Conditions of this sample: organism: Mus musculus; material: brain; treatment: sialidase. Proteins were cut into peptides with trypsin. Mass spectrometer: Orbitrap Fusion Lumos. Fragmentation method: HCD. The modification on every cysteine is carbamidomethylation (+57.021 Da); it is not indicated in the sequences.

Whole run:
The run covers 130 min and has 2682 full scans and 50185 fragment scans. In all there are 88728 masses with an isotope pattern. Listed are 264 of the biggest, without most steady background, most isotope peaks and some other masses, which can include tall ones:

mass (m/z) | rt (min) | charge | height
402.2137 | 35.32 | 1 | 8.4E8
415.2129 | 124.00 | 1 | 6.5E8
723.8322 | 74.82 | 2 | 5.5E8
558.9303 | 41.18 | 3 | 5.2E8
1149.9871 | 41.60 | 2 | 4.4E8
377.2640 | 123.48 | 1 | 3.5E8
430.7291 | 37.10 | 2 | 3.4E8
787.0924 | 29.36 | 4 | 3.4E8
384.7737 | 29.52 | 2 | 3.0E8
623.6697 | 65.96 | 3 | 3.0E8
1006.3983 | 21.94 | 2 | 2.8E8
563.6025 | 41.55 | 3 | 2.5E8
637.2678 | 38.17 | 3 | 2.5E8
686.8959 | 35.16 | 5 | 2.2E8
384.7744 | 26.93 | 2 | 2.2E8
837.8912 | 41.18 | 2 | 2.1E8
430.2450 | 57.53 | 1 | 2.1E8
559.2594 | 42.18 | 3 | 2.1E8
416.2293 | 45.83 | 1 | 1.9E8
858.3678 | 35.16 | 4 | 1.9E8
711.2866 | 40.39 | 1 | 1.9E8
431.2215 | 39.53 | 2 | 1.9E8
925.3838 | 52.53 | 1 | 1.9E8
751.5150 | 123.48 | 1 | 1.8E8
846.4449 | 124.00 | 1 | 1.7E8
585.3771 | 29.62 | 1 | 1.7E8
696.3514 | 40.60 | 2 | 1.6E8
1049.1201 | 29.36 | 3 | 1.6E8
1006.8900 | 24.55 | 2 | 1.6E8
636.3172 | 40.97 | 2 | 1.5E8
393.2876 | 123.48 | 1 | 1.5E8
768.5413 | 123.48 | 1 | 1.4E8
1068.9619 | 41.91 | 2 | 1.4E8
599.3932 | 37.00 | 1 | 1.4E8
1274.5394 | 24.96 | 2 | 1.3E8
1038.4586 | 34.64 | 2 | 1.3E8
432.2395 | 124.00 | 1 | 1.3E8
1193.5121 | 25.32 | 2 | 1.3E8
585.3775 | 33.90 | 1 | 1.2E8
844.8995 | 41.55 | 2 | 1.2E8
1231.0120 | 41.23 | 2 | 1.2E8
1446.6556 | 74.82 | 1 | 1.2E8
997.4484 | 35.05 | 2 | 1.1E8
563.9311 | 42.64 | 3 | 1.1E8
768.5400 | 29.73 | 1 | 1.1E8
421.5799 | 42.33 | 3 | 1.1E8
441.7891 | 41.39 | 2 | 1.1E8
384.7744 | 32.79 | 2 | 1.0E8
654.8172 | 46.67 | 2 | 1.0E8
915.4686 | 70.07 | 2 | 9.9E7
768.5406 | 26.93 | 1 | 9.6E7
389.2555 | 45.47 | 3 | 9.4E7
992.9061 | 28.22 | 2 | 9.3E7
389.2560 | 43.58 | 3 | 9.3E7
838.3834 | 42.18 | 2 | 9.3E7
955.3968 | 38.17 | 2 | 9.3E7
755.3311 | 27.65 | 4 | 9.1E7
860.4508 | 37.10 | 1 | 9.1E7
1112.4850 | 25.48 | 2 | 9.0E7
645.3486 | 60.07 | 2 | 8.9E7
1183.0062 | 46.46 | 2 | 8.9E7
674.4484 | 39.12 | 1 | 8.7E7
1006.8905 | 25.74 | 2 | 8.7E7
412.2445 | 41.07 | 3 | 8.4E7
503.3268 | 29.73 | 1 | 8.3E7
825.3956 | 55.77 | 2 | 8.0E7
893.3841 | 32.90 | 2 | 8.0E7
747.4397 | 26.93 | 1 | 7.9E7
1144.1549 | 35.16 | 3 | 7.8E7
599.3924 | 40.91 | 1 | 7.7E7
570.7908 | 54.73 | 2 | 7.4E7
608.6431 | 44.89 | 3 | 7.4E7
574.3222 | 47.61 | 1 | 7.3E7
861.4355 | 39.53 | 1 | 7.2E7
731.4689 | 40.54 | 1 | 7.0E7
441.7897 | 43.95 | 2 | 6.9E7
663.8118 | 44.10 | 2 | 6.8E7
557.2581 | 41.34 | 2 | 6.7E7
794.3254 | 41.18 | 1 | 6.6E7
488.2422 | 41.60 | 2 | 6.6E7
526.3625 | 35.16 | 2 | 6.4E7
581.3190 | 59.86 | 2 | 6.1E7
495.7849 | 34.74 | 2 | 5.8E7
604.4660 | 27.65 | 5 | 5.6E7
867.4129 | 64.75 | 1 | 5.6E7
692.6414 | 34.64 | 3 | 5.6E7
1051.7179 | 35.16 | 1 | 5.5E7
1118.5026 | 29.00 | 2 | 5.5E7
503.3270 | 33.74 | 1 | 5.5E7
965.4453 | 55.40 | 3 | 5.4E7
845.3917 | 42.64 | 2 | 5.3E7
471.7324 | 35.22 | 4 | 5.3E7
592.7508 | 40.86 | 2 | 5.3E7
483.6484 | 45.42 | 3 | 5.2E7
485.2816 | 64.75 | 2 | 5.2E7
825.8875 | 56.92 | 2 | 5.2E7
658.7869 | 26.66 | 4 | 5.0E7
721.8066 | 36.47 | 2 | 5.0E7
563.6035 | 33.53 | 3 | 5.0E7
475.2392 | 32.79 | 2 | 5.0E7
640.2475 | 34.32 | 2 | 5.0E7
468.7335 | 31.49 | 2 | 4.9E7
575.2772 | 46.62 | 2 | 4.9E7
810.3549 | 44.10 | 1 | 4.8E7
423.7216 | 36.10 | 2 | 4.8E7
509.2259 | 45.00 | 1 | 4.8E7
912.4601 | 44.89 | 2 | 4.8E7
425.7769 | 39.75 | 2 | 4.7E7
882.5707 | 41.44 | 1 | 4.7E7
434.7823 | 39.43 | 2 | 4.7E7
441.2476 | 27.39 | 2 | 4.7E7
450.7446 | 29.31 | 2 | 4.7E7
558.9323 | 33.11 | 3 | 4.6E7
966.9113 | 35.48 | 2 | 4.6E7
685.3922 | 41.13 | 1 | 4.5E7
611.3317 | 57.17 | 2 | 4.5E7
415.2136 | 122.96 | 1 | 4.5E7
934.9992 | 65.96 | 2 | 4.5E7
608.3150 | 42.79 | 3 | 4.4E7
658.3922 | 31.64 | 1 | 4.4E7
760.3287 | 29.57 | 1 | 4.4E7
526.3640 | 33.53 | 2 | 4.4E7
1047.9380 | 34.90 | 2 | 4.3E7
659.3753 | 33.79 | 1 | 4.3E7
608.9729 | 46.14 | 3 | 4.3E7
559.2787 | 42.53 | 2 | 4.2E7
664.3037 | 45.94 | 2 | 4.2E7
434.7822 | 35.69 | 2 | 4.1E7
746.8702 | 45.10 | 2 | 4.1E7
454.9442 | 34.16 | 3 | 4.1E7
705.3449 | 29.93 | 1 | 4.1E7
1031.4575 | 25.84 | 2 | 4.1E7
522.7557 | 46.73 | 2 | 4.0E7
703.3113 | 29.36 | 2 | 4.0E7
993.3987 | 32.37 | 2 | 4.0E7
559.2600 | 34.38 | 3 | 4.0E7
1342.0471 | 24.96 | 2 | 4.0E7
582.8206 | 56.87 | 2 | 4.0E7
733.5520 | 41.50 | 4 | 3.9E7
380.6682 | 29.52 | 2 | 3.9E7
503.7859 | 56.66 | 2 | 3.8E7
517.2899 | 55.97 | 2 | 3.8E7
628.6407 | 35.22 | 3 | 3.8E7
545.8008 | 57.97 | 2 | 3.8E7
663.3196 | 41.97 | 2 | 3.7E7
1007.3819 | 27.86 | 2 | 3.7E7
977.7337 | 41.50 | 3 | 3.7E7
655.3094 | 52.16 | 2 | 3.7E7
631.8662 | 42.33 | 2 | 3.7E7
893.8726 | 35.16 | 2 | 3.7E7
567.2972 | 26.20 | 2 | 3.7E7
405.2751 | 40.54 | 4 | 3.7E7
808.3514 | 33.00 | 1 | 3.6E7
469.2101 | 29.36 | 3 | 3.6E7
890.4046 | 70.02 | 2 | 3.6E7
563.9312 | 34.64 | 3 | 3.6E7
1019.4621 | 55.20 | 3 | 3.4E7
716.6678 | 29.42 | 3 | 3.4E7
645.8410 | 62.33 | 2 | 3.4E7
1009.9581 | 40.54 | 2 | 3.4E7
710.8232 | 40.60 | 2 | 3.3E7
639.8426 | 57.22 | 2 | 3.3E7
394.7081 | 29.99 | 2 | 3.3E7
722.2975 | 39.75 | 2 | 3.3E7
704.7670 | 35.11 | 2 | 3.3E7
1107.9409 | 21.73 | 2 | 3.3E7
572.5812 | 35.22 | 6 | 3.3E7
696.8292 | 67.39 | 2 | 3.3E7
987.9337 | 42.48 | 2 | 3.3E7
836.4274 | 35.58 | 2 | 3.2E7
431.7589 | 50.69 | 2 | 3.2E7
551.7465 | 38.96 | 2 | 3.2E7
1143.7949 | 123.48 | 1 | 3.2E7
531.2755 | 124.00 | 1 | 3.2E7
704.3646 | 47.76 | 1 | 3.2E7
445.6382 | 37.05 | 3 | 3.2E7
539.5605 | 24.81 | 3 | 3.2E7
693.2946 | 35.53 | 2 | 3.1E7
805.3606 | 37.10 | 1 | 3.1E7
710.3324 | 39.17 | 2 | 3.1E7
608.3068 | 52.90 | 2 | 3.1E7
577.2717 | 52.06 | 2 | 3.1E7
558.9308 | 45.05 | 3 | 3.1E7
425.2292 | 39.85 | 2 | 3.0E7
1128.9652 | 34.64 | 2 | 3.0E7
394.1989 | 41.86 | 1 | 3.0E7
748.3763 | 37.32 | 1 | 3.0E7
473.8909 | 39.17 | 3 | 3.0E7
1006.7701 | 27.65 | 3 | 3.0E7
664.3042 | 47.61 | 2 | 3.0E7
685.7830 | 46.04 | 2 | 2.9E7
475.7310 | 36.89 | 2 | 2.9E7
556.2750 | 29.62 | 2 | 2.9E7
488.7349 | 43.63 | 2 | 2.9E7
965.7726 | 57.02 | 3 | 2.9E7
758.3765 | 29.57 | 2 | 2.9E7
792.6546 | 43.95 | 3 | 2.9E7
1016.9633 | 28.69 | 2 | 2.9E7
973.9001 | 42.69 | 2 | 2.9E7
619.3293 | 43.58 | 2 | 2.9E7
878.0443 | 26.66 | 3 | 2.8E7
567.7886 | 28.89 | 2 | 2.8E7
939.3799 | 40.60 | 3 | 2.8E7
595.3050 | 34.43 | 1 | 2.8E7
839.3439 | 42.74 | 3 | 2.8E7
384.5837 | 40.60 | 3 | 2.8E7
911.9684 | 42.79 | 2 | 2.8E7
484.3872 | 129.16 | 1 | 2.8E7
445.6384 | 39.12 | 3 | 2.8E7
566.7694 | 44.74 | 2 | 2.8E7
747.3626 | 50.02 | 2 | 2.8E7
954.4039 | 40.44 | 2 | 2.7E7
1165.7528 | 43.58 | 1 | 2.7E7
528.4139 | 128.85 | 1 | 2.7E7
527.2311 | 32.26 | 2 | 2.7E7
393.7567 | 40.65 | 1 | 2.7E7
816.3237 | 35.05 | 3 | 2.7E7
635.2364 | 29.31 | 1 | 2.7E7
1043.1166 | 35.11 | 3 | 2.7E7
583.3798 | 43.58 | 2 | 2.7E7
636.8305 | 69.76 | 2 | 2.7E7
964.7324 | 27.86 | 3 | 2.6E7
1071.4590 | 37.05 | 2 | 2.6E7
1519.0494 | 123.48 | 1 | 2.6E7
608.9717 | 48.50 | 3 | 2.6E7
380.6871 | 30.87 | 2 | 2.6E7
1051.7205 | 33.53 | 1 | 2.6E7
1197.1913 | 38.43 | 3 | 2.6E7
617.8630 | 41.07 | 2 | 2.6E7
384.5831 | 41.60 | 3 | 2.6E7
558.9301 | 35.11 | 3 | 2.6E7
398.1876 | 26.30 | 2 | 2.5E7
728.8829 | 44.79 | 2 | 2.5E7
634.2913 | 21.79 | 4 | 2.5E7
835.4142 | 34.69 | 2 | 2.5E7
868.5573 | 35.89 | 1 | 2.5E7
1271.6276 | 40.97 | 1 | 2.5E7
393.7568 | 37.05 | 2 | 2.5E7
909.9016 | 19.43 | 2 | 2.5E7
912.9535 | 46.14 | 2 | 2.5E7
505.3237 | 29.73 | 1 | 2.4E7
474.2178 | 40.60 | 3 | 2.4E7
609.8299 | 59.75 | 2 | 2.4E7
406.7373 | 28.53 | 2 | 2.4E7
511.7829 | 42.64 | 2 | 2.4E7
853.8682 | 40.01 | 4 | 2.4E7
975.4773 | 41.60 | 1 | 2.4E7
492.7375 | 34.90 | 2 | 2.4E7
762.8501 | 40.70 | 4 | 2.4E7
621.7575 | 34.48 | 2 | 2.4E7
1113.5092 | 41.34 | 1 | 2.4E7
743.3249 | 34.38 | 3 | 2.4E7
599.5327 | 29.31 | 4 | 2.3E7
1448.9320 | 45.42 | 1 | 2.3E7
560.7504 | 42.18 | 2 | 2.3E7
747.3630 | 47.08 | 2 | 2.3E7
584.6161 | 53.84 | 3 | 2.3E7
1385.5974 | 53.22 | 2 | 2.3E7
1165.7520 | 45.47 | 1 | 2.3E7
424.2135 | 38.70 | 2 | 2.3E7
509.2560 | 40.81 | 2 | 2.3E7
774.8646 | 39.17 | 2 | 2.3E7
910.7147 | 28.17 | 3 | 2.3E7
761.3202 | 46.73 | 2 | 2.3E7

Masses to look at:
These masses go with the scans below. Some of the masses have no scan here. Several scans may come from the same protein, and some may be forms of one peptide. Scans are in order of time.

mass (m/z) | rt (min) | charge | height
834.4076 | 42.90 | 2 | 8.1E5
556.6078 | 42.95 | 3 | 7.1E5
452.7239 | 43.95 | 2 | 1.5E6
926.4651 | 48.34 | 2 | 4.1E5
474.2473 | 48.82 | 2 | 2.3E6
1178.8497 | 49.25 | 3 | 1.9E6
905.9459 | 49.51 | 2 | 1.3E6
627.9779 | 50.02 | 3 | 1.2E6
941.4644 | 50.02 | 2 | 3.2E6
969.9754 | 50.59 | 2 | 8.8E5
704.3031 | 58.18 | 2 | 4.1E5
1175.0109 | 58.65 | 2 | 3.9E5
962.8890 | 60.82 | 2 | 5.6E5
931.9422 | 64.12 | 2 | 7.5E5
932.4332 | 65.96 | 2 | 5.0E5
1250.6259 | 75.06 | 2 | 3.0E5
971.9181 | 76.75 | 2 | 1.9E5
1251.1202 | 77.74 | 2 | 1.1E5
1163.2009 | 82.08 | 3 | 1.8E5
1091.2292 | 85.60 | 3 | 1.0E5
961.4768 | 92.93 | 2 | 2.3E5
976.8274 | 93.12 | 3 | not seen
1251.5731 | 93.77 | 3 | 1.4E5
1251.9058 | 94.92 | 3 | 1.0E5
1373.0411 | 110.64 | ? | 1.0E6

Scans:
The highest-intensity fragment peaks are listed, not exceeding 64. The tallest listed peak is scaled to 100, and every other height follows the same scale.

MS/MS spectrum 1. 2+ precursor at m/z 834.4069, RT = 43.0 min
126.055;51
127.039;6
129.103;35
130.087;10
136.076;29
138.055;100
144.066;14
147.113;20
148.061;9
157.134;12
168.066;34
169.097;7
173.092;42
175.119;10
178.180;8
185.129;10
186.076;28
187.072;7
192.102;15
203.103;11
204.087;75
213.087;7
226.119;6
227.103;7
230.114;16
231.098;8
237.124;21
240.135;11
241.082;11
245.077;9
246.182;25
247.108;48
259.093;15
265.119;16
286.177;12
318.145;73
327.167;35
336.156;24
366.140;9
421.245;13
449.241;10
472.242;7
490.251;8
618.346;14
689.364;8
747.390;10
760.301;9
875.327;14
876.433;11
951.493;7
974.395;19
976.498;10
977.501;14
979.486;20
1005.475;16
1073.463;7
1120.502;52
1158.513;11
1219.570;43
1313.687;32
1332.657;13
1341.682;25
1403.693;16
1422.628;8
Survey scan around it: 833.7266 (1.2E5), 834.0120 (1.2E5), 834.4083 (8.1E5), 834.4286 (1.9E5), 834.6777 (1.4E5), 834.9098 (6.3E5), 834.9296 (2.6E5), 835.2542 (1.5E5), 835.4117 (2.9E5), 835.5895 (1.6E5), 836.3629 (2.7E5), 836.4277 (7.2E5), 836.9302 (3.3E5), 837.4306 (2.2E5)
Possible peptides:
  YTALVDQ(+0.98)EEKEDVK | 99%
Peak labels: y1-H2O = 129.103, y1-NH3 = 130.087, immonium Y = 136.076, y1 = 147.113, a2 = 237.124, y2 = 246.182, b2-H2O = 247.108, b2 = 265.119, internal TAL = 286.177, b3-H2O = 318.145, b3 = 336.156, a4 = 421.245, b4 = 449.241, y4-H2O = 472.242, y4 = 490.251, y5 = 618.346, y6 = 747.390, y7 = 876.433, y8 = 1005.475, y9 = 1120.502, y10 = 1219.570, y11 = 1332.657, y12 = 1403.693, b12 = 1422.628

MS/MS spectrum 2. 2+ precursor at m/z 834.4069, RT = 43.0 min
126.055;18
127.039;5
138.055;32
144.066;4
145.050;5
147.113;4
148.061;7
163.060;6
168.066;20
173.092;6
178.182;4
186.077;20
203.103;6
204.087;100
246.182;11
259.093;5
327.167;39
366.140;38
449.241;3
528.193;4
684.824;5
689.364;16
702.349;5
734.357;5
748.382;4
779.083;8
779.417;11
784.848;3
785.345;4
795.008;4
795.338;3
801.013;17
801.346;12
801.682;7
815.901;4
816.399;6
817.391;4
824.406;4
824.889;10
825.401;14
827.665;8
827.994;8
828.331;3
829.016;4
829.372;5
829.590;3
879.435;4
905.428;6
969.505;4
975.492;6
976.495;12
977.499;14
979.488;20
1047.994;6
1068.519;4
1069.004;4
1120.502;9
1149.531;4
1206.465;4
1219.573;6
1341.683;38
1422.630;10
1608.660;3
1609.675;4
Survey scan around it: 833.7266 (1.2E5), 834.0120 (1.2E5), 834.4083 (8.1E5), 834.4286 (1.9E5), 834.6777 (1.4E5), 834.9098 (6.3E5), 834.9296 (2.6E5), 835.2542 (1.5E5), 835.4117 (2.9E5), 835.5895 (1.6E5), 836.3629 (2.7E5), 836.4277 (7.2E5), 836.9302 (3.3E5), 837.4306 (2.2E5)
Possible peptides:
  YTALVDQ(+0.98)EEKEDVK | 30%
Peak labels: y1 = 147.113, y2 = 246.182, b4 = 449.241, y12++ = 702.349, precursor-H2O++ = 825.401, y9 = 1120.502, y10 = 1219.573, b12 = 1422.630

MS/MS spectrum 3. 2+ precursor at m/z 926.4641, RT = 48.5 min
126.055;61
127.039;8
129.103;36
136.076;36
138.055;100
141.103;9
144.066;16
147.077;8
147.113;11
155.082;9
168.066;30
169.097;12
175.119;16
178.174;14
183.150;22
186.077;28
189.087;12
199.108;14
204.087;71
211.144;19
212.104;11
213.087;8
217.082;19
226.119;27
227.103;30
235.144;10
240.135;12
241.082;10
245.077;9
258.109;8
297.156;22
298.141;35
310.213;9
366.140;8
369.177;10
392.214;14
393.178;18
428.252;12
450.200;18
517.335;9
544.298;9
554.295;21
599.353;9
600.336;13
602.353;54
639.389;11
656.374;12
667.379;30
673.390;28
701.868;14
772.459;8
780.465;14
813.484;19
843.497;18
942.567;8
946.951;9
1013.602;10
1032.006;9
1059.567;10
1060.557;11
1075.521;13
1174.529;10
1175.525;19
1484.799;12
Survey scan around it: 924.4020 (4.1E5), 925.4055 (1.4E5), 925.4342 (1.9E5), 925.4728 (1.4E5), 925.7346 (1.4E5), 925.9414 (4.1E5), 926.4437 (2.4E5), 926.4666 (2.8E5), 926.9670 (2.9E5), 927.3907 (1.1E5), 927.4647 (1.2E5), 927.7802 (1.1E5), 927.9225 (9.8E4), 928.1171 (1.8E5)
Possible peptides:
  SSNCTSTTAVAVAPLSASK | 90%
Peak labels: y1-H2O = 129.103, a2 = 147.077, y1 = 147.113, y4 = 392.214, y13-H2O++ = 599.353, y6 = 602.353, y7 = 673.390, y8 = 772.459, y9 = 843.497, y10 = 942.567, y11 = 1013.602

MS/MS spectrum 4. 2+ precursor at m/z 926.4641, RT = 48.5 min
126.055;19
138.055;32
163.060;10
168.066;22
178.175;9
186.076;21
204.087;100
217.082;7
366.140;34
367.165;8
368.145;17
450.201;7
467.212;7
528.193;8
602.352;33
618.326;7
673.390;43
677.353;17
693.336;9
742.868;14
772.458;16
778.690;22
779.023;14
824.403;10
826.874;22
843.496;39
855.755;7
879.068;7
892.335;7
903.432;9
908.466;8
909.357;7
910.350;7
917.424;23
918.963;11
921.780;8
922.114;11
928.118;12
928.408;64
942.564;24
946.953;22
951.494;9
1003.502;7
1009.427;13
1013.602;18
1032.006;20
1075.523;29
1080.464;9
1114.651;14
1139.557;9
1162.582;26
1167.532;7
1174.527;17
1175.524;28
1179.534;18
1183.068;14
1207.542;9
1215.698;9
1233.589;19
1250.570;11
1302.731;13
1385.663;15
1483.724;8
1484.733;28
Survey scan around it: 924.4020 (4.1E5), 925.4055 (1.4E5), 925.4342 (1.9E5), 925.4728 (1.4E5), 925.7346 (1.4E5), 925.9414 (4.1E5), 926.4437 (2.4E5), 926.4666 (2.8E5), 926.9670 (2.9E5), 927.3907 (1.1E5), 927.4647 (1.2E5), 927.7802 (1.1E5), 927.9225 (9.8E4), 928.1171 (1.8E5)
Same precursor as scan 3 and at about the same time. Recurring here: that scan's y6, y7, y8, y9, y10 and y11.
Possible peptides:
  SSNCTSTTAVAVAPLSASK | 99%
Peak labels: y6 = 602.352, y7 = 673.390, y8 = 772.458, y9 = 843.496, b9 = 910.350, y10 = 942.564, b10 = 1009.427, y11 = 1013.602, b11 = 1080.464, y12 = 1114.651, b12 = 1179.534, y13 = 1215.698, b13 = 1250.570, y14 = 1302.731

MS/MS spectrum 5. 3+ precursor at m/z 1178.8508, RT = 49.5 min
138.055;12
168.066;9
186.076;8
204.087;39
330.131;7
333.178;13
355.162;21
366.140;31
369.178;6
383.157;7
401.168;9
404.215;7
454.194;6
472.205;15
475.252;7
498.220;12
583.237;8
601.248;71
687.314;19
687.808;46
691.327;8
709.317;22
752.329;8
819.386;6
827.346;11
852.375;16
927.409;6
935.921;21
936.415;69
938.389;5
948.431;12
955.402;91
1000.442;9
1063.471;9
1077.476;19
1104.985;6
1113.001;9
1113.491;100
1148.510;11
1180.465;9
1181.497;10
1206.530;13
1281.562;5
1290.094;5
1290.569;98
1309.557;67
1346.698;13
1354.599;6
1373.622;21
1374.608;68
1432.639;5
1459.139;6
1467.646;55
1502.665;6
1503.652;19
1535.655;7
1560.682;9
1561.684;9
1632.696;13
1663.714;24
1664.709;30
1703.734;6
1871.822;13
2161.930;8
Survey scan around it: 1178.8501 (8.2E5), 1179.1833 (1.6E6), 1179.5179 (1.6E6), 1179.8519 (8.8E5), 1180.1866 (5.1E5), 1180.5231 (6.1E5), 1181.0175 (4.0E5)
Possible peptides: unidentified

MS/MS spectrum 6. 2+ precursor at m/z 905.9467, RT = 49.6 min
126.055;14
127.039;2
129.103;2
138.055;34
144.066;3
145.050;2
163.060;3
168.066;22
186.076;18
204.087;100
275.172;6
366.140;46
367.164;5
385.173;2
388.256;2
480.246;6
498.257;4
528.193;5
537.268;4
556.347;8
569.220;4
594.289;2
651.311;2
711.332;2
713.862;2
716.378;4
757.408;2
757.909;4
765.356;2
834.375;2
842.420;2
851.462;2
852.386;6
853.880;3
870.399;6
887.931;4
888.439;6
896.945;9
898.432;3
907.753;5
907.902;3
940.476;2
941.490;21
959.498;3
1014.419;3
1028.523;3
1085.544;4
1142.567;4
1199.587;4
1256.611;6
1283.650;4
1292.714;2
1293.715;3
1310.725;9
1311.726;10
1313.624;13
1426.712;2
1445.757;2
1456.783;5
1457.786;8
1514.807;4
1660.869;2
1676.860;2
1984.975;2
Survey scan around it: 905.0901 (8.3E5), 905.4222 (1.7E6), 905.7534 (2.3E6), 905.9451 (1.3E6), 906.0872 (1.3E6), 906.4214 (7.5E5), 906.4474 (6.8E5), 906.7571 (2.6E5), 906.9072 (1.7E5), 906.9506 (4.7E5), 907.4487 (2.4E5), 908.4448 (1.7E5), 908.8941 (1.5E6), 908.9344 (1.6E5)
Possible peptides:
  EPSALGGGGGSPGACPALGAK | 99%
Peak labels: y1-H2O = 129.103, y3 = 275.172, b4-H2O = 367.164, b4 = 385.173, y4 = 388.256, b5-H2O = 480.246, b5 = 498.257, b6-H2O = 537.268, y6 = 556.347, b7-H2O = 594.289, b8-H2O = 651.311, y17++ = 713.862, y7 = 716.378, b10-H2O = 765.356, b11-H2O = 852.386, b11 = 870.399, precursor-H2O++ = 896.945, y10 = 941.490, y11 = 1028.523, y12 = 1085.544, y13 = 1142.567, y14 = 1199.587, y15 = 1256.611, y16 = 1313.624, y17 = 1426.712

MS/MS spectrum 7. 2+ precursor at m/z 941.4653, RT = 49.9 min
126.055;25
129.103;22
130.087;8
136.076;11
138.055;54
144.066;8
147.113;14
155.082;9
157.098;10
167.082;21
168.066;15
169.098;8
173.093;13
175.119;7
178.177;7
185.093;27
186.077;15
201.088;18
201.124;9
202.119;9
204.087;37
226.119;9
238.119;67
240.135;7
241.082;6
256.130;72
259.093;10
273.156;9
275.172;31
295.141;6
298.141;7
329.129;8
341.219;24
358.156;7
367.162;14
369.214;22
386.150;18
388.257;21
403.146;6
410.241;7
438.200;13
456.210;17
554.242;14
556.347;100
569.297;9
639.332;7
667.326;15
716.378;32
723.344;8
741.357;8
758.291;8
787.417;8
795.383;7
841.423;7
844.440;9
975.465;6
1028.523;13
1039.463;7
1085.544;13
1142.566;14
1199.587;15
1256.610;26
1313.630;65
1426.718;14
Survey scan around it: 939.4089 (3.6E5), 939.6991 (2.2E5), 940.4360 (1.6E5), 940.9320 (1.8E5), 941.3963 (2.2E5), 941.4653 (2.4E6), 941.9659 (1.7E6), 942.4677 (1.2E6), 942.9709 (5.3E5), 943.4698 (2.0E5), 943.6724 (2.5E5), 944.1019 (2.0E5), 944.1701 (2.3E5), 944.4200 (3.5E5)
Compared with scan 6, the neutral mass is about 71.04 Da heavier. The peaks in common include that scan's y7, y11, y12, y13, y14, y15, y16 and y17. Moved by the same mass: scan 6's b4 to 456.210 (b5 here), b5 to 569.297 (b6 here).
Possible peptides:
  AEPSALGGGGGSPGACPALGAK | 99%
Peak labels: y1-H2O = 129.103, y1-NH3 = 130.087, y1 = 147.113, internal PG = 155.082, internal PS-CO = 157.098, internal PS-H2O = 167.082, internal PA = 169.098, a2 = 173.093, internal PS = 185.093, b2 = 201.088, y2-NH3 = 201.124, internal PGA = 226.119, internal PSA-H2O = 238.119, internal PSA = 256.130, y3 = 275.172, b3 = 298.141, internal ACP = 329.129, b4-H2O = 367.162, internal PSAL = 369.214, internal PGAC = 386.150, y4 = 388.257, internal PALGA = 410.241, b5-H2O = 438.200, b5 = 456.210, internal PGACPA = 554.242, y6 = 556.347, b6 = 569.297, y7 = 716.378, y8 = 787.417, y20++ = 841.423, y9 = 844.440, y11 = 1028.523, y12 = 1085.544, y13 = 1142.566, y14 = 1199.587, y15 = 1256.610, y16 = 1313.630, y17 = 1426.718

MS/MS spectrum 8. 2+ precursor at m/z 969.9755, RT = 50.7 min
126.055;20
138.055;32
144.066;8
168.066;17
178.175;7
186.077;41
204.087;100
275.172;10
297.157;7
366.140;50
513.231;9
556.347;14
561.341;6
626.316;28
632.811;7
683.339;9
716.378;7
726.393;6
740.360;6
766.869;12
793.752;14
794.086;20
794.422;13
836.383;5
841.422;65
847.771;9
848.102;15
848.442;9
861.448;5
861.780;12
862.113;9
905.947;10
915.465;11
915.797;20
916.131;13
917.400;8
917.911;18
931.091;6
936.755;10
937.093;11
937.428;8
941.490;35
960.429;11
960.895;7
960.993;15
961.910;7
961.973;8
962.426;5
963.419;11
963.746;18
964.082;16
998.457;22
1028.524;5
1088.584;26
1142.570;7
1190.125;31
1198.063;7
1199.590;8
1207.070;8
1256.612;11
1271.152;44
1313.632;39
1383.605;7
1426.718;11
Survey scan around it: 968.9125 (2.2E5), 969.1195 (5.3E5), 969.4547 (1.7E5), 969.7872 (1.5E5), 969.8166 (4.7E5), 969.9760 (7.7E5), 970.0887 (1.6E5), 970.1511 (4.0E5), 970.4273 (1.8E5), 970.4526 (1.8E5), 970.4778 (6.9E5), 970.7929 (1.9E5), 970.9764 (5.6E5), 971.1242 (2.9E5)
Relative to scan 7, this peptide measures about 57.02 Da heavier. Shared peaks include that scan's y7, y11, y13, y14, y15, y16, y17 and y20++. Moved by the same mass: that scan's b5 to 513.231 (b6 here), b6 to 626.316 (b7 here).
Possible peptides:
  GAEPSALGGGGGSPGACPALGAK | 99%
Peak labels: y3 = 275.172, b6 = 513.231, y6 = 556.347, b7 = 626.316, b8 = 683.339, y7 = 716.378, b9 = 740.360, y20++ = 841.422, y21++ = 905.947, y10 = 941.490, b13 = 998.457, y11 = 1028.524, y13 = 1142.570, y14 = 1199.590, y15 = 1256.612, y16 = 1313.632, b17 = 1383.605, y17 = 1426.718

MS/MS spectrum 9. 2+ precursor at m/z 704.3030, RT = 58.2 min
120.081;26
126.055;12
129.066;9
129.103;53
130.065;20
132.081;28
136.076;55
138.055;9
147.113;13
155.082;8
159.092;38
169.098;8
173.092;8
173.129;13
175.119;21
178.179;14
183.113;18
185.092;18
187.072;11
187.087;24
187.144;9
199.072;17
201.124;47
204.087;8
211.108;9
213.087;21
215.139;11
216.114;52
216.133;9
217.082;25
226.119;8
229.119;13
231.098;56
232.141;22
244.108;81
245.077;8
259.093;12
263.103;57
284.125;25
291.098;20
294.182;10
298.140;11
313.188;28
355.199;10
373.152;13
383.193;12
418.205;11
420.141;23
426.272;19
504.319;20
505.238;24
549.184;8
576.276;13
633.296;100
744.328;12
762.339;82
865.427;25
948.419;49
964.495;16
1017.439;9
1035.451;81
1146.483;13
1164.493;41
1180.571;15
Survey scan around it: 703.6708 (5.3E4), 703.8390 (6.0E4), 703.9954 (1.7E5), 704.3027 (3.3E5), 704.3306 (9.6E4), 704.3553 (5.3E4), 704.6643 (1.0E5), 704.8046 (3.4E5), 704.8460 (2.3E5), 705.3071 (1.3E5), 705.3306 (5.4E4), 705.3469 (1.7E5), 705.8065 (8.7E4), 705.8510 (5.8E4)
Possible peptides:
  GWESWEGASGEGR | 99%
Peak labels: internal GA = 129.066, immonium W = 159.092, y1 = 175.119, internal EG = 187.072, internal ES-H2O = 199.072, a2 = 216.114, internal ES = 217.082, y2 = 232.141, b2 = 244.108, b3 = 373.152, y4 = 418.205, y5 = 505.238, y6 = 576.276, y7 = 633.296, y8-H2O = 744.328, y8 = 762.339, y9 = 948.419, y10-H2O = 1017.439, y10 = 1035.451, y11-H2O = 1146.483, y11 = 1164.493

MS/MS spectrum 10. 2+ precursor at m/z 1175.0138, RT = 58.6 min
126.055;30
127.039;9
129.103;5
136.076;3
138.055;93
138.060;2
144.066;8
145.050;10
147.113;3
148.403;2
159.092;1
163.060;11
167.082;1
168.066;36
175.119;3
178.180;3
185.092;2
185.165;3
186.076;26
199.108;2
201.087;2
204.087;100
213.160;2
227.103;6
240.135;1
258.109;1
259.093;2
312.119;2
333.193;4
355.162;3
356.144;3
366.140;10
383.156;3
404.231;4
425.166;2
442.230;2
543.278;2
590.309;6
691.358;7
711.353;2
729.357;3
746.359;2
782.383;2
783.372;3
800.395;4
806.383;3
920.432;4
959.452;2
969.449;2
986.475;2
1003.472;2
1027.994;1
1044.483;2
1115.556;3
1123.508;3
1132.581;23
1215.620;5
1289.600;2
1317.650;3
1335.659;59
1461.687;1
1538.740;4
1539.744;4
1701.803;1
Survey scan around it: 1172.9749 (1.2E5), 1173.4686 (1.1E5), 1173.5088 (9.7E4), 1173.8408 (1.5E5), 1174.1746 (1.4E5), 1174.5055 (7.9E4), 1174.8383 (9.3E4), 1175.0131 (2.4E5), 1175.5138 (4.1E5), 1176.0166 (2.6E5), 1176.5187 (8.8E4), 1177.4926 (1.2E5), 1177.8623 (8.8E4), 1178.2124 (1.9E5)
Possible peptides:
  VINDTWAWK with an N-glycan of about 1216 Da, composition not settled | 90%
Peak labels: y1-H2O = 129.103, oxonium HexNAc fragment = 138.055, oxonium HexNAc fragment = 144.066, y1 = 147.113, immonium W = 159.092, oxonium HexNAc-2H2O = 168.066, a2 = 185.165, oxonium HexNAc-H2O = 186.076, oxonium HexNAc = 204.087, b2 = 213.160, y2 = 333.193, oxonium HexHexNAc = 366.140, y3 = 404.231, b4 = 442.230, b5 = 543.278, y4 = 590.309, y5 = 691.358, b6-H2O = 711.353, b6 = 729.357, b7-H2O = 782.383, b7-NH3 = 783.372, b7 = 800.395, y6 = 806.383, y7 = 920.432, b8-NH3 = 969.449, b8 = 986.475, Y0 = 1132.581, Y1 = 1335.659, Y2 = 1538.740, Y2 isotope = 1539.744

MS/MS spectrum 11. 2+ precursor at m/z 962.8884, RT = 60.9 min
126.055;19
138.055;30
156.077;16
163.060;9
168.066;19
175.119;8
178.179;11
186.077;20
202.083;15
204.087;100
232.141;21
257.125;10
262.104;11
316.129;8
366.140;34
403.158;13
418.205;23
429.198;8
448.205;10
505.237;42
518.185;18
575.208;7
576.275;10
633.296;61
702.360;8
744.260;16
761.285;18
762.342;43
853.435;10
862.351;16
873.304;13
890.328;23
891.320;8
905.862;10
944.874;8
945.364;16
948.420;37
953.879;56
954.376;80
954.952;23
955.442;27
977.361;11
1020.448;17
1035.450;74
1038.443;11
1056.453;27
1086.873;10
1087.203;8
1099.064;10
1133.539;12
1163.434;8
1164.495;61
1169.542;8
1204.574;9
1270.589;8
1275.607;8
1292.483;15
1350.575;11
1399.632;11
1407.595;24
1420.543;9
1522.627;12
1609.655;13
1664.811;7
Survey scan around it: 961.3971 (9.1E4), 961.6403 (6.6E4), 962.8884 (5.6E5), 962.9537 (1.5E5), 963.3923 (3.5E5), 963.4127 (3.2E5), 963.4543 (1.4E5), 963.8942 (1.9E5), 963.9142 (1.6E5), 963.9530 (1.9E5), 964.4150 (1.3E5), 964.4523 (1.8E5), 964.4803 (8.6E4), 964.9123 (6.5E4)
Relative to scan 9, the neutral mass is about 517.17 Da heavier. Shared peaks include scan 9's y4, y5, y6, y7, y8, y9, y10 and y11. Moved by the same mass: scan 9's b2 to 761.285 (b7 here), b3 to 890.328 (b8 here).
Possible peptides:
  NSNSDGWESWEGASGEGR | 90%
Peak labels: y1 = 175.119, b2 = 202.083, y2 = 232.141, b3 = 316.129, b4 = 403.158, y4 = 418.205, y5 = 505.237, b5 = 518.185, b6 = 575.208, y6 = 576.275, y7 = 633.296, b7-NH3 = 744.260, b7 = 761.285, y8 = 762.342, y16++ = 862.351, b8-NH3 = 873.304, b8 = 890.328, y17++ = 905.862, y9 = 948.420, precursor-H2O++ = 953.879, precursor-NH3++ = 954.376, b9 = 977.361, y10 = 1035.450, b10 = 1163.434, y11 = 1164.495, b11 = 1292.483, y12 = 1350.575, y13 = 1407.595, b13 = 1420.543, y14 = 1522.627, y15 = 1609.655

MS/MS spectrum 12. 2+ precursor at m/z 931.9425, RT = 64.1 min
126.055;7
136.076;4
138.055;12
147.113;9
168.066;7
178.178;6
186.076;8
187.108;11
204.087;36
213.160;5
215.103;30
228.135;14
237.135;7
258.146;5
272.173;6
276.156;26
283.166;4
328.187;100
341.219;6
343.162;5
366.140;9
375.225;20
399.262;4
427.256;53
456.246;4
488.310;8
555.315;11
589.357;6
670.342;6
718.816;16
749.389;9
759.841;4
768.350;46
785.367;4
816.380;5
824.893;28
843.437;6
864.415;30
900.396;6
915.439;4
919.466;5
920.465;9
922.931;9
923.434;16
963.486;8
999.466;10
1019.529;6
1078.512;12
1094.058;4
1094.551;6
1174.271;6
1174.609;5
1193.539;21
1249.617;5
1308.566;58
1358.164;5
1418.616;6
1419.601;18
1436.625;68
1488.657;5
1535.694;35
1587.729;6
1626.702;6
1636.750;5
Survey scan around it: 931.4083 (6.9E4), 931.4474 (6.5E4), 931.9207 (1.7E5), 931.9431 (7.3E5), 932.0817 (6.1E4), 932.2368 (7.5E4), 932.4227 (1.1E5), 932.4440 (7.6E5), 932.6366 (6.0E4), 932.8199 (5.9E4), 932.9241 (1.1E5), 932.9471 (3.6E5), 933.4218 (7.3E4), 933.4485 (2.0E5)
Possible peptides:
  DVIVQDDDVDCTLVEK | 99%
Peak labels: y1 = 147.113, a2 = 187.108, internal VI = 213.160, b2 = 215.103, internal VQ = 228.135, y2-H2O = 258.146, y2 = 276.156, b3 = 328.187, internal IVQ = 341.219, internal VQD = 343.162, y3 = 375.225, a4 = 399.262, b4 = 427.256, internal IVQD = 456.246, y4 = 488.310, b5 = 555.315, y5 = 589.357, b6 = 670.342, y12++ = 718.816, y6 = 749.389, y13-NH3++ = 759.841, y13++ = 768.350, b7 = 785.367, y14-NH3++ = 816.380, y14++ = 824.893, y7 = 864.415, b8 = 900.396, precursor-H2O++ = 922.931, precursor-NH3++ = 923.434, y8 = 963.486, b9 = 999.466, y9 = 1078.512, y10 = 1193.539, y11 = 1308.566, y12-H2O = 1418.616, y12-NH3 = 1419.601, y12 = 1436.625, b13 = 1488.657, y13 = 1535.694, b14 = 1587.729

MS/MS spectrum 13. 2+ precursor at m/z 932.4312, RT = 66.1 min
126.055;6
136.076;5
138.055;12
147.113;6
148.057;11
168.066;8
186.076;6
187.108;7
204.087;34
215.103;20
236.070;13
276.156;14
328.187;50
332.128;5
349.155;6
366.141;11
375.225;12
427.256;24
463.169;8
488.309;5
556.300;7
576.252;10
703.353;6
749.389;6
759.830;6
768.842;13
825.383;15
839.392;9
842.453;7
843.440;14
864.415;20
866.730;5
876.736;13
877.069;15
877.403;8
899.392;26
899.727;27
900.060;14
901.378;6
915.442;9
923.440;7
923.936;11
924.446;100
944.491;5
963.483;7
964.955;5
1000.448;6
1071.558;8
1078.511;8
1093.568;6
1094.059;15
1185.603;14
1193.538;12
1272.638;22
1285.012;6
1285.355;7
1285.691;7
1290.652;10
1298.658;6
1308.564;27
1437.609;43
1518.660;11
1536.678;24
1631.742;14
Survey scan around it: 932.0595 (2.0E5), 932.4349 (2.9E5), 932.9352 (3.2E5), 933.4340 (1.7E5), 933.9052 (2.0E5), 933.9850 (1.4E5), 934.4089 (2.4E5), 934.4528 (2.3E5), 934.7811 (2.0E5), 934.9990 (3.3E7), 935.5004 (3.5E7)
Compared with scan 12, this peptide measures about 0.98 Da heavier. The peaks in common include scan 12's y3, y4, y6, y7, y8, y9, y10 and y11. Shifted by that mass: scan 12's b5 to 556.300, b8 to 901.378, b9 to 1000.448, y12 to 1437.609, y13 to 1536.678.
Possible peptides:
  DVIVQ(+0.98)DDDVDCTLVEK | 99%
Peak labels: y1 = 147.113, a2 = 187.108, b2 = 215.103, y2 = 276.156, b3 = 328.187, y3 = 375.225, b4 = 427.256, y4 = 488.309, b5 = 556.300, y6 = 749.389, y13-H2O++ = 759.830, y13++ = 768.842, y14++ = 825.383, y7 = 864.415, b8 = 901.378, y8 = 963.483, b9 = 1000.448, y9 = 1078.511, y10 = 1193.538, y11 = 1308.564, y12 = 1437.609, y13-H2O = 1518.660, y13 = 1536.678, y14-H2O = 1631.742

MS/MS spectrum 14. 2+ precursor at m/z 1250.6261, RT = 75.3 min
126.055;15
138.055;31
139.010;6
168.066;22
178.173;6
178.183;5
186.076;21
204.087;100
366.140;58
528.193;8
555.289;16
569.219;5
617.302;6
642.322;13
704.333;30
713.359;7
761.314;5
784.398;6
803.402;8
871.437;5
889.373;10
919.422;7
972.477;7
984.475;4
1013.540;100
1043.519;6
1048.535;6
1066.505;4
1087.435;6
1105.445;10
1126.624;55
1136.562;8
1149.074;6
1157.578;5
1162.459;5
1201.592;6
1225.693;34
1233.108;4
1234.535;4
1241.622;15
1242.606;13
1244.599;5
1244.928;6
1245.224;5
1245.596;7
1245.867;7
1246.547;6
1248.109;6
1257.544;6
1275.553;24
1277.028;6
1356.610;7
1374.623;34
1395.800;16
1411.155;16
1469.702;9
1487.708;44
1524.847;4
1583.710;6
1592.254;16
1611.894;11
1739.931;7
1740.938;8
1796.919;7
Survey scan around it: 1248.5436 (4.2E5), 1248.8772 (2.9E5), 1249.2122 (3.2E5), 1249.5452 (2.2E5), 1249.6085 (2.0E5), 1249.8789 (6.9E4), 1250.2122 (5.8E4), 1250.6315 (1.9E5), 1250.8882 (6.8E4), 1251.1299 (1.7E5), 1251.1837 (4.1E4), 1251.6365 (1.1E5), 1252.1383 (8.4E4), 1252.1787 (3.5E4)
Possible peptides:
  VECVGSEGASEGIVLPLVSSNSGPR | 99%
Peak labels: y6 = 617.302, y7 = 704.333, b7 = 761.314, y8 = 803.402, b9 = 889.373, y10 = 1013.540, b11-H2O = 1087.435, b11 = 1105.445, y11 = 1126.624, y23++ = 1136.562, y12 = 1225.693, precursor-H2O++ = 1241.622, b13-H2O = 1257.544, b13 = 1275.553, b14-H2O = 1356.610, b14 = 1374.623, y14 = 1395.800, b15-H2O = 1469.702, b15 = 1487.708, y15 = 1524.847, y18 = 1739.931, y18 isotope = 1740.938, b18 = 1796.919

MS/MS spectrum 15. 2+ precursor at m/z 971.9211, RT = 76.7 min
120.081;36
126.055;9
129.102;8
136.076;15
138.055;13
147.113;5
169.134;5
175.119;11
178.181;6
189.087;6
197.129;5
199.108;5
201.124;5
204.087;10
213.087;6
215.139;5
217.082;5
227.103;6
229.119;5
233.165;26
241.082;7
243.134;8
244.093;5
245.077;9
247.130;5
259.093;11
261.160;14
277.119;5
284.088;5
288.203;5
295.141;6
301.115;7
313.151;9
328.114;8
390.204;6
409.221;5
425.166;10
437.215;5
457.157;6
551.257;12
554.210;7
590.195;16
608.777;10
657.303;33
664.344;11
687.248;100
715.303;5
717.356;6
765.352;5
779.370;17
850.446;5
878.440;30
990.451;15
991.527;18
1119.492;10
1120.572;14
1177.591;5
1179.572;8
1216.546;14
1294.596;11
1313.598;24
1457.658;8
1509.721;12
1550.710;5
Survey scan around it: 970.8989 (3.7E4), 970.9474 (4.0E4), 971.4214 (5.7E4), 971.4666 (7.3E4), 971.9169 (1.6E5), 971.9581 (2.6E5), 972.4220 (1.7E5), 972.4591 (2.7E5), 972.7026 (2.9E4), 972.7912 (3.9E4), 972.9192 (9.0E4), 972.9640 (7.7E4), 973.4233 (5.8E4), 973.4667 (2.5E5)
Possible peptides: not identified

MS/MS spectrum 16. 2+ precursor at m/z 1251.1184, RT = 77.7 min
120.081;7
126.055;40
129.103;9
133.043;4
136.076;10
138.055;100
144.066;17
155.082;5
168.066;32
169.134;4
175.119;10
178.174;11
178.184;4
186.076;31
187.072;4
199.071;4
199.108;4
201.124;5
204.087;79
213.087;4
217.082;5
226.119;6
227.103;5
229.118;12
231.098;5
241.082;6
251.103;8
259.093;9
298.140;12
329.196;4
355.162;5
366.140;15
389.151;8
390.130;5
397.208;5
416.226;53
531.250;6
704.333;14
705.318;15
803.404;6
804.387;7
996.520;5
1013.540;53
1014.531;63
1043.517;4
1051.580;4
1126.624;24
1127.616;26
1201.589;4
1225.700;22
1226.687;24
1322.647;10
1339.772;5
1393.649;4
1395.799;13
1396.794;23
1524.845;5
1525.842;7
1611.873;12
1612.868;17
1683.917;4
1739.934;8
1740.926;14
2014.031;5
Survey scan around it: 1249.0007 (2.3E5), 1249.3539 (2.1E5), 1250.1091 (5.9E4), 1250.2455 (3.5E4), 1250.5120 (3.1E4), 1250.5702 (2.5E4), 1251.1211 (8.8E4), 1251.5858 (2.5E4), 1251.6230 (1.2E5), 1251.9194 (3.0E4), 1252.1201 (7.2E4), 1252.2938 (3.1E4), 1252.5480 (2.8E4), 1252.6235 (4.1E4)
Compared with scan 14, the neutral mass is about 0.98 Da heavier. Shifted by that mass: that scan's y7 to 705.318, y8 to 804.387, y10 to 1014.531, y11 to 1127.616, y12 to 1226.687.
Possible peptides:
  VECVGSEGASEGIVLPLVSSN(+0.98)SGPR | 98%
Peak labels: immonium C(cam) = 133.043, y1 = 175.119, a2 = 201.124, b2 = 229.118, y3 = 329.196, b3 = 389.151, y4 = 416.226, y5 = 531.250, y7 = 705.318, y8 = 804.387, y10-H2O = 996.520, y10 = 1014.531, y11 = 1127.616, y24++ = 1201.589, y12 = 1226.687, y13 = 1339.772, y14 = 1396.794, y15 = 1525.842, y16 = 1612.868, y17 = 1683.917, y18 = 1740.926, y21 = 2014.031

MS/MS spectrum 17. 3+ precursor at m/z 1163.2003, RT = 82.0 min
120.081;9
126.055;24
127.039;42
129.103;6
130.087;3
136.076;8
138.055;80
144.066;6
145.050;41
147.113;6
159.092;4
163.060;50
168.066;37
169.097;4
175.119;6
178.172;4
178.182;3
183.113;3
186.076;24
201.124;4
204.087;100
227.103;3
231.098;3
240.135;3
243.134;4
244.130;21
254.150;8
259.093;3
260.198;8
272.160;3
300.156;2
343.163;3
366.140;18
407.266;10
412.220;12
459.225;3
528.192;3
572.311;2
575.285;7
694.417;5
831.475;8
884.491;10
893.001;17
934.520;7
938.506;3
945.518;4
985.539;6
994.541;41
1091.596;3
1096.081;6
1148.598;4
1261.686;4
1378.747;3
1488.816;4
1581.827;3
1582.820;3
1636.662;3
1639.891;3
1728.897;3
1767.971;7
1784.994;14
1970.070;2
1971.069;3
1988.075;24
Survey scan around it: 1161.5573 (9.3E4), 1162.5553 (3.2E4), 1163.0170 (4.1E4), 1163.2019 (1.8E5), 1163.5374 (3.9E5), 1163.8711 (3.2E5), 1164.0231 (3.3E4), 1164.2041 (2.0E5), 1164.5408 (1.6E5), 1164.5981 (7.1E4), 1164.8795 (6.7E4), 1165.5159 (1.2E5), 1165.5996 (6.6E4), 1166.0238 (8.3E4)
Possible peptides:
  LSALDNLLN(+1702.58)HSSIFLK | 90%
Peak labels: immonium F = 120.081, y1-H2O = 129.103, y1-NH3 = 130.087, oxonium HexNAc fragment = 138.055, oxonium HexNAc fragment = 144.066, y1 = 147.113, oxonium HexNAc-2H2O = 168.066, b2-H2O = 183.113, oxonium HexNAc-H2O = 186.076, b2 = 201.124, oxonium HexNAc = 204.087, b3-H2O = 254.150, y2 = 260.198, b3 = 272.160, internal ALD = 300.156, internal LDN = 343.163, oxonium HexHexNAc = 366.140, y3 = 407.266, oxonium Hex2HexNAc = 528.192, y6 = 694.417, y7 = 831.475, Y0++ = 893.001, y8 = 945.518, Y1++ = 994.541, b10 = 1091.596, Y2++ = 1096.081, b13 = 1378.747, Y0 = 1784.994, Y1 = 1988.075

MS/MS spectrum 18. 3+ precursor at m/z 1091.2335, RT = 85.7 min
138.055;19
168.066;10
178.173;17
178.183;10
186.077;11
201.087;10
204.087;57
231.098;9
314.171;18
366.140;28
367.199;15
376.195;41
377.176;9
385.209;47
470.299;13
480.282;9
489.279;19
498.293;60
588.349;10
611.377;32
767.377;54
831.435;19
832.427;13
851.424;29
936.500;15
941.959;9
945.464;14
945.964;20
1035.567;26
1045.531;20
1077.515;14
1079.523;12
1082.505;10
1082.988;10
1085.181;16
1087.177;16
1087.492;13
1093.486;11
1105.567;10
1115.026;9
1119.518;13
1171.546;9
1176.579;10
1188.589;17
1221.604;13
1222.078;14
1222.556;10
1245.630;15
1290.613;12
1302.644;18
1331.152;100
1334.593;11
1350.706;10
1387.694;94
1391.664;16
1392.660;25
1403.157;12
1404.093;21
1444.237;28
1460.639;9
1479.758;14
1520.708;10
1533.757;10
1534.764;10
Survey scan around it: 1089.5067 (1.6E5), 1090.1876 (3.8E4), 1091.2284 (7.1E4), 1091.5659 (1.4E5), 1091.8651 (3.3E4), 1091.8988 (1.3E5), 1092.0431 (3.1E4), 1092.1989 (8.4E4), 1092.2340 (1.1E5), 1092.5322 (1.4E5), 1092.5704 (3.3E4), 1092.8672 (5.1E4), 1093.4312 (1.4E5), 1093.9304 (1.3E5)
Possible peptides:
  EALAIIGDINTATVSTPAPPPVDDSWLQHSR | 90%
Peak labels: b2 = 201.087, b3 = 314.171, b4-H2O = 367.199, b4 = 385.209, a5 = 470.299, b5-H2O = 480.282, b5 = 498.293, b6 = 611.377, y13++ = 767.377, y15++ = 851.424, y17++ = 945.464, y17++ isotope = 945.964, y19++ = 1045.531, y22++ = 1188.589, y24++ = 1302.644, y25++ = 1331.152, y26++ = 1387.694, y27++ = 1444.237, y28++ = 1479.758, y13 = 1533.757, y13 isotope = 1534.764

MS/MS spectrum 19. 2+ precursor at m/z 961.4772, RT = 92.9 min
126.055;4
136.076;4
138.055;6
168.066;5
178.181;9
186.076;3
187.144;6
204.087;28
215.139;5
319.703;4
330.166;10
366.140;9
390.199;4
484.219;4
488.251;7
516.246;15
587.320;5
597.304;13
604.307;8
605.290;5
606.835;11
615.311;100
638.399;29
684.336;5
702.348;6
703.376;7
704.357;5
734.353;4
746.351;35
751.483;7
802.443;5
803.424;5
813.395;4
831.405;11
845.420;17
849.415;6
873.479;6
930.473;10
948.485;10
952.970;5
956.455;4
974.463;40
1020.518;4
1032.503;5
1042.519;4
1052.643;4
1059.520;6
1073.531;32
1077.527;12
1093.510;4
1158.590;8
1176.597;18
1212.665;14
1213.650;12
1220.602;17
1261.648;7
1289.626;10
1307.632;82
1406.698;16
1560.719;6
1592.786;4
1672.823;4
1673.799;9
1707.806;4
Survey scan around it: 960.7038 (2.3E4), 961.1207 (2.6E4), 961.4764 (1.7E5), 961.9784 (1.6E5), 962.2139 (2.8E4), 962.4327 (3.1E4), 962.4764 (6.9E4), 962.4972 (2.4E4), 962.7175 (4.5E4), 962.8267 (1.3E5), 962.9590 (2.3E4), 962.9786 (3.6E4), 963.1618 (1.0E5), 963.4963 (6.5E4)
Possible peptides:
  TIDWVSFVEVMPQNQ(+0.98)K | 80%
  TIDWVSFVEVMPQN(+0.98)QK | 10%
  TIDWVSFVEVMPQ(+0.98)NQK | 5%
Too few site-determining ions to place the modification firmly.
Peak labels (top candidate): a2 = 187.144, b2 = 215.139, b3 = 330.166, y3 = 390.199, a4 = 488.251, b4 = 516.246, a5 = 587.320, b5-H2O = 597.304, b5 = 615.311, b6-H2O = 684.336, b6 = 702.348, y6 = 746.351, b7-H2O = 831.405, y7 = 845.420, b7 = 849.415, b8-H2O = 930.473, b8 = 948.485, y8-H2O = 956.455, y8 = 974.463, b9-H2O = 1059.520, y9 = 1073.531, b9 = 1077.527, b10-H2O = 1158.590, b10 = 1176.597, y10 = 1220.602, b11-H2O = 1289.626, b11 = 1307.632, y12 = 1406.698, y13 = 1592.786, y14 = 1707.806

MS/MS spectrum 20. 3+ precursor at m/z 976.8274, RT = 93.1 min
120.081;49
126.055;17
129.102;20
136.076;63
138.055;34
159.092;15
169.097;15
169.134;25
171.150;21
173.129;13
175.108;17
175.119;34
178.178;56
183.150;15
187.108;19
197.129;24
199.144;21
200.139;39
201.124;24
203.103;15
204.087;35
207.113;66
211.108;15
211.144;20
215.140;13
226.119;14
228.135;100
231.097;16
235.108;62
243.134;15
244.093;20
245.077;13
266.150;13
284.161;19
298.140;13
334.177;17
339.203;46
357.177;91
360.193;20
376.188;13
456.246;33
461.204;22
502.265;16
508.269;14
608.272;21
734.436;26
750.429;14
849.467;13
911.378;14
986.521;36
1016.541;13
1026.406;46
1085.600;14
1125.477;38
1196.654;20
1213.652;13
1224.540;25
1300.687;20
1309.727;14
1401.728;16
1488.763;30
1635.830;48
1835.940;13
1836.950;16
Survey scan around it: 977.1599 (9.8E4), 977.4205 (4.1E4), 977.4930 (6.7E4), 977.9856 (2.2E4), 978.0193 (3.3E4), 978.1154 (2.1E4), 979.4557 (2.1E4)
Possible peptides:
  SFVSSSSSQPVSIFSTSQVHDLIFWR | 95%
Peak labels: immonium F = 120.081, immonium W = 159.092, y1 = 175.119, a2 = 207.113, b2 = 235.108, internal PVS-H2O = 266.150, internal PVS = 284.161, b3 = 334.177, y3 = 508.269, y5 = 734.436, y6 = 849.467, y7 = 986.521, y17++ = 1016.541, y8 = 1085.600, y9 = 1213.652, y10 = 1300.687, y11 = 1401.728, y12 = 1488.763, y13 = 1635.830, y15 = 1835.940, y15 isotope = 1836.950

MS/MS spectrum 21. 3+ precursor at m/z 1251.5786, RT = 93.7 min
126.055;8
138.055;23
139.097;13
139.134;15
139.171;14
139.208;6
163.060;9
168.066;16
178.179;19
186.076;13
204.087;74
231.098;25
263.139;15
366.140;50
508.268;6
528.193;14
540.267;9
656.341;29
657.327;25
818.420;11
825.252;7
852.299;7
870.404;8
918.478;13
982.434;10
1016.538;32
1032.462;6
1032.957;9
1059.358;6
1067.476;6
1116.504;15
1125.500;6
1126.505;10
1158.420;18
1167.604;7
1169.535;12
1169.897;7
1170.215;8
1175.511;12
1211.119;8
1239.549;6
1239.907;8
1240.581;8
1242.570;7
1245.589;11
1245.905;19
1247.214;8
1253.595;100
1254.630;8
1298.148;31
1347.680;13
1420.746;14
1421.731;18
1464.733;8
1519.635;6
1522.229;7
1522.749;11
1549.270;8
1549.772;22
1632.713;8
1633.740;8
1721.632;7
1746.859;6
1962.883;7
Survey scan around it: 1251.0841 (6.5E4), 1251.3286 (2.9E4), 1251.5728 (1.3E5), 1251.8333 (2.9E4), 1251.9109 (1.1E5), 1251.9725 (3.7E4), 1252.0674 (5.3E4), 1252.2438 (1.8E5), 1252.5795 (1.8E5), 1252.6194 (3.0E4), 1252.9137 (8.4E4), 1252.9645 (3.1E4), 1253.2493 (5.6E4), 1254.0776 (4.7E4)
Relative to scan 20, this peptide measures about 824.25 Da heavier. Recurring here: scan 20's y3 and y17++. Shifted by that mass: scan 20's b2 to 1059.358 (b10 here), b3 to 1158.420 (b11 here).
Possible peptides:
  SCGSSCADSFVSSSSSQPVSIFSTSQVHDLIFWR | 85%
Peak labels: y3 = 508.268, y13++ = 818.420, b8 = 825.252, y15++ = 918.478, y17++ = 1016.538, b10 = 1059.358, b11 = 1158.420, y20++ = 1167.604, y21++ = 1211.119, precursor-NH3+++ = 1245.905, y22++ = 1254.630, y23++ = 1298.148, y24++ = 1347.680, y26++ = 1464.733, b17 = 1721.632

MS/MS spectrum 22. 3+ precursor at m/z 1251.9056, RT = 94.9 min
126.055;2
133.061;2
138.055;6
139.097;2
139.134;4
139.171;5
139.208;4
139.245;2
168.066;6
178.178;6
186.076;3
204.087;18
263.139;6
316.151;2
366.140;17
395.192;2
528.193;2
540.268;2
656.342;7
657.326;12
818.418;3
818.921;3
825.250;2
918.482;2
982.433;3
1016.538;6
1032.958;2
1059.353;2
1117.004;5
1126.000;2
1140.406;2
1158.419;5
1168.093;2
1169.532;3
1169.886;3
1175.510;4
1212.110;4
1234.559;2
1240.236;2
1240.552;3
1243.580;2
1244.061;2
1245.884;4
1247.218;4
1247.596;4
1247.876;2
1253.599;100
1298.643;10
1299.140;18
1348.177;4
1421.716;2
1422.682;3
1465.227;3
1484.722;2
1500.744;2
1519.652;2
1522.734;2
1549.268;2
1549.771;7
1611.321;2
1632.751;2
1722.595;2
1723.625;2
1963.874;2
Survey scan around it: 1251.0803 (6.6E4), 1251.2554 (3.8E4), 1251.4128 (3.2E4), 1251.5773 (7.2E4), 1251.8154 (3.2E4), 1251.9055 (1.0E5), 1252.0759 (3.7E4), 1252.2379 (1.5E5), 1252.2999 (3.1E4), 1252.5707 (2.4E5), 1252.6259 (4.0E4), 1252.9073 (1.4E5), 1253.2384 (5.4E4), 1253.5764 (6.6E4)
Against scan 21, the neutral mass is about 0.98 Da heavier. Shared peaks include that scan's b8, b10, b11, y13++, y15++ and y17++. Moved by the same mass, divided by the ion's charge: that scan's y20++ to 1168.093, y23++ to 1298.643, y24++ to 1348.177, y26++ to 1465.227.
Possible peptides:
  SCGSSCADSFVSSSSSQ(+0.98)PVSIFSTSQVHDLIFWR | 85%
Peak labels: y13++ = 818.418, y13++ isotope = 818.921, b8 = 825.250, y15++ = 918.482, y17++ = 1016.538, b10 = 1059.353, b11-H2O = 1140.406, b11 = 1158.419, y20++ = 1168.093, precursor-H2O+++ = 1245.884, y23++ = 1298.643, y23++ isotope = 1299.140, y24++ = 1348.177, y25++ = 1421.716, y26++ = 1465.227, y27++ = 1522.734, y28-H2O++ = 1549.268, y28-H2O++ isotope = 1549.771

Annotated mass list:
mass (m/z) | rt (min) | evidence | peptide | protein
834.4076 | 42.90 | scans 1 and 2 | YTALVDQ(+0.98)EEKEDVK | Atp5pd
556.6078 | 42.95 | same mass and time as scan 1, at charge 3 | YTALVDQ(+0.98)EEKEDVK | Atp5pd
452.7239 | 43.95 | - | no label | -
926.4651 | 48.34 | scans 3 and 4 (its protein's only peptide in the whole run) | SSNCTSTTAVAVAPLSASK | Pip4k2b (rests on one peptide)
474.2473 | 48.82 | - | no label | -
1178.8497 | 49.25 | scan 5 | no label | -
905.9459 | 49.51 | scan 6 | EPSALGGGGGSPGACPALGAK | Rtn3
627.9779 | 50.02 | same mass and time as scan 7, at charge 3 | AEPSALGGGGGSPGACPALGAK | Rtn3
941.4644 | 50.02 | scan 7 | AEPSALGGGGGSPGACPALGAK | Rtn3
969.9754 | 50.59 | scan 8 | GAEPSALGGGGGSPGACPALGAK | Rtn3
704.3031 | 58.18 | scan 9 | GWESWEGASGEGR | Arfgap1
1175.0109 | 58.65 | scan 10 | VINDTWAWK carrying about 1216 Da of N-glycan of unsettled composition | Hyou1
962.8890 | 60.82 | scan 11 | NSNSDGWESWEGASGEGR | Arfgap1
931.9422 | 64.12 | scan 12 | DVIVQDDDVDCTLVEK | Prkcg
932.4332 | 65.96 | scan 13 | DVIVQ(+0.98)DDDVDCTLVEK | Prkcg
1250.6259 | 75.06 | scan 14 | VECVGSEGASEGIVLPLVSSNSGPR | Icam5
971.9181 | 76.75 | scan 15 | no label | -
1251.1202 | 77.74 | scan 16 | VECVGSEGASEGIVLPLVSSN(+0.98)SGPR | Icam5
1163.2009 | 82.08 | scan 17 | LSALDNLLN(+1702.58)HSSIFLK | Hyou1
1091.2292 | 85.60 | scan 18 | EALAIIGDINTATVSTPAPPPVDDSWLQHSR | Dnm3
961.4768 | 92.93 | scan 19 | TIDWVSFVEVMPQNQ(+0.98)K (site uncertain) | Atp5pd
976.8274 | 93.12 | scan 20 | SFVSSSSSQPVSIFSTSQVHDLIFWR | a variant or close relative of Rtn3
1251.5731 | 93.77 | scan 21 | SCGSSCADSFVSSSSSQPVSIFSTSQVHDLIFWR | a variant or close relative of Rtn3
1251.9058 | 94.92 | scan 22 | SCGSSCADSFVSSSSSQ(+0.98)PVSIFSTSQVHDLIFWR | a variant or close relative of Rtn3
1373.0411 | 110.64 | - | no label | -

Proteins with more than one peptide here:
- Scans 1 and 19: 2 peptides of ATP synthase peripheral stalk subunit d, mitochondrial (Atp5pd, Q9DCX2). These scans cover residues 10-25 and 86-99 of its 161 residues. Scan 2 may belong here too.
- Scans 6, 7, 8, 20, 21 and 22: 5 peptides of Reticulon-3 (Rtn3, Q9ES97) or of its close relatives.
- Scans 9 and 11: 2 peptides of ADP-ribosylation factor GTPase-activating protein 1 (Arfgap1, Q9EPJ9). These scans cover residues 376-393 of its 414 residues.
- Scans 10 and 17: 2 peptides of Hypoxia up-regulated protein 1 (Hyou1, Q9JKR6). These scans cover residues 822-837 and 860-868 of its 999 residues.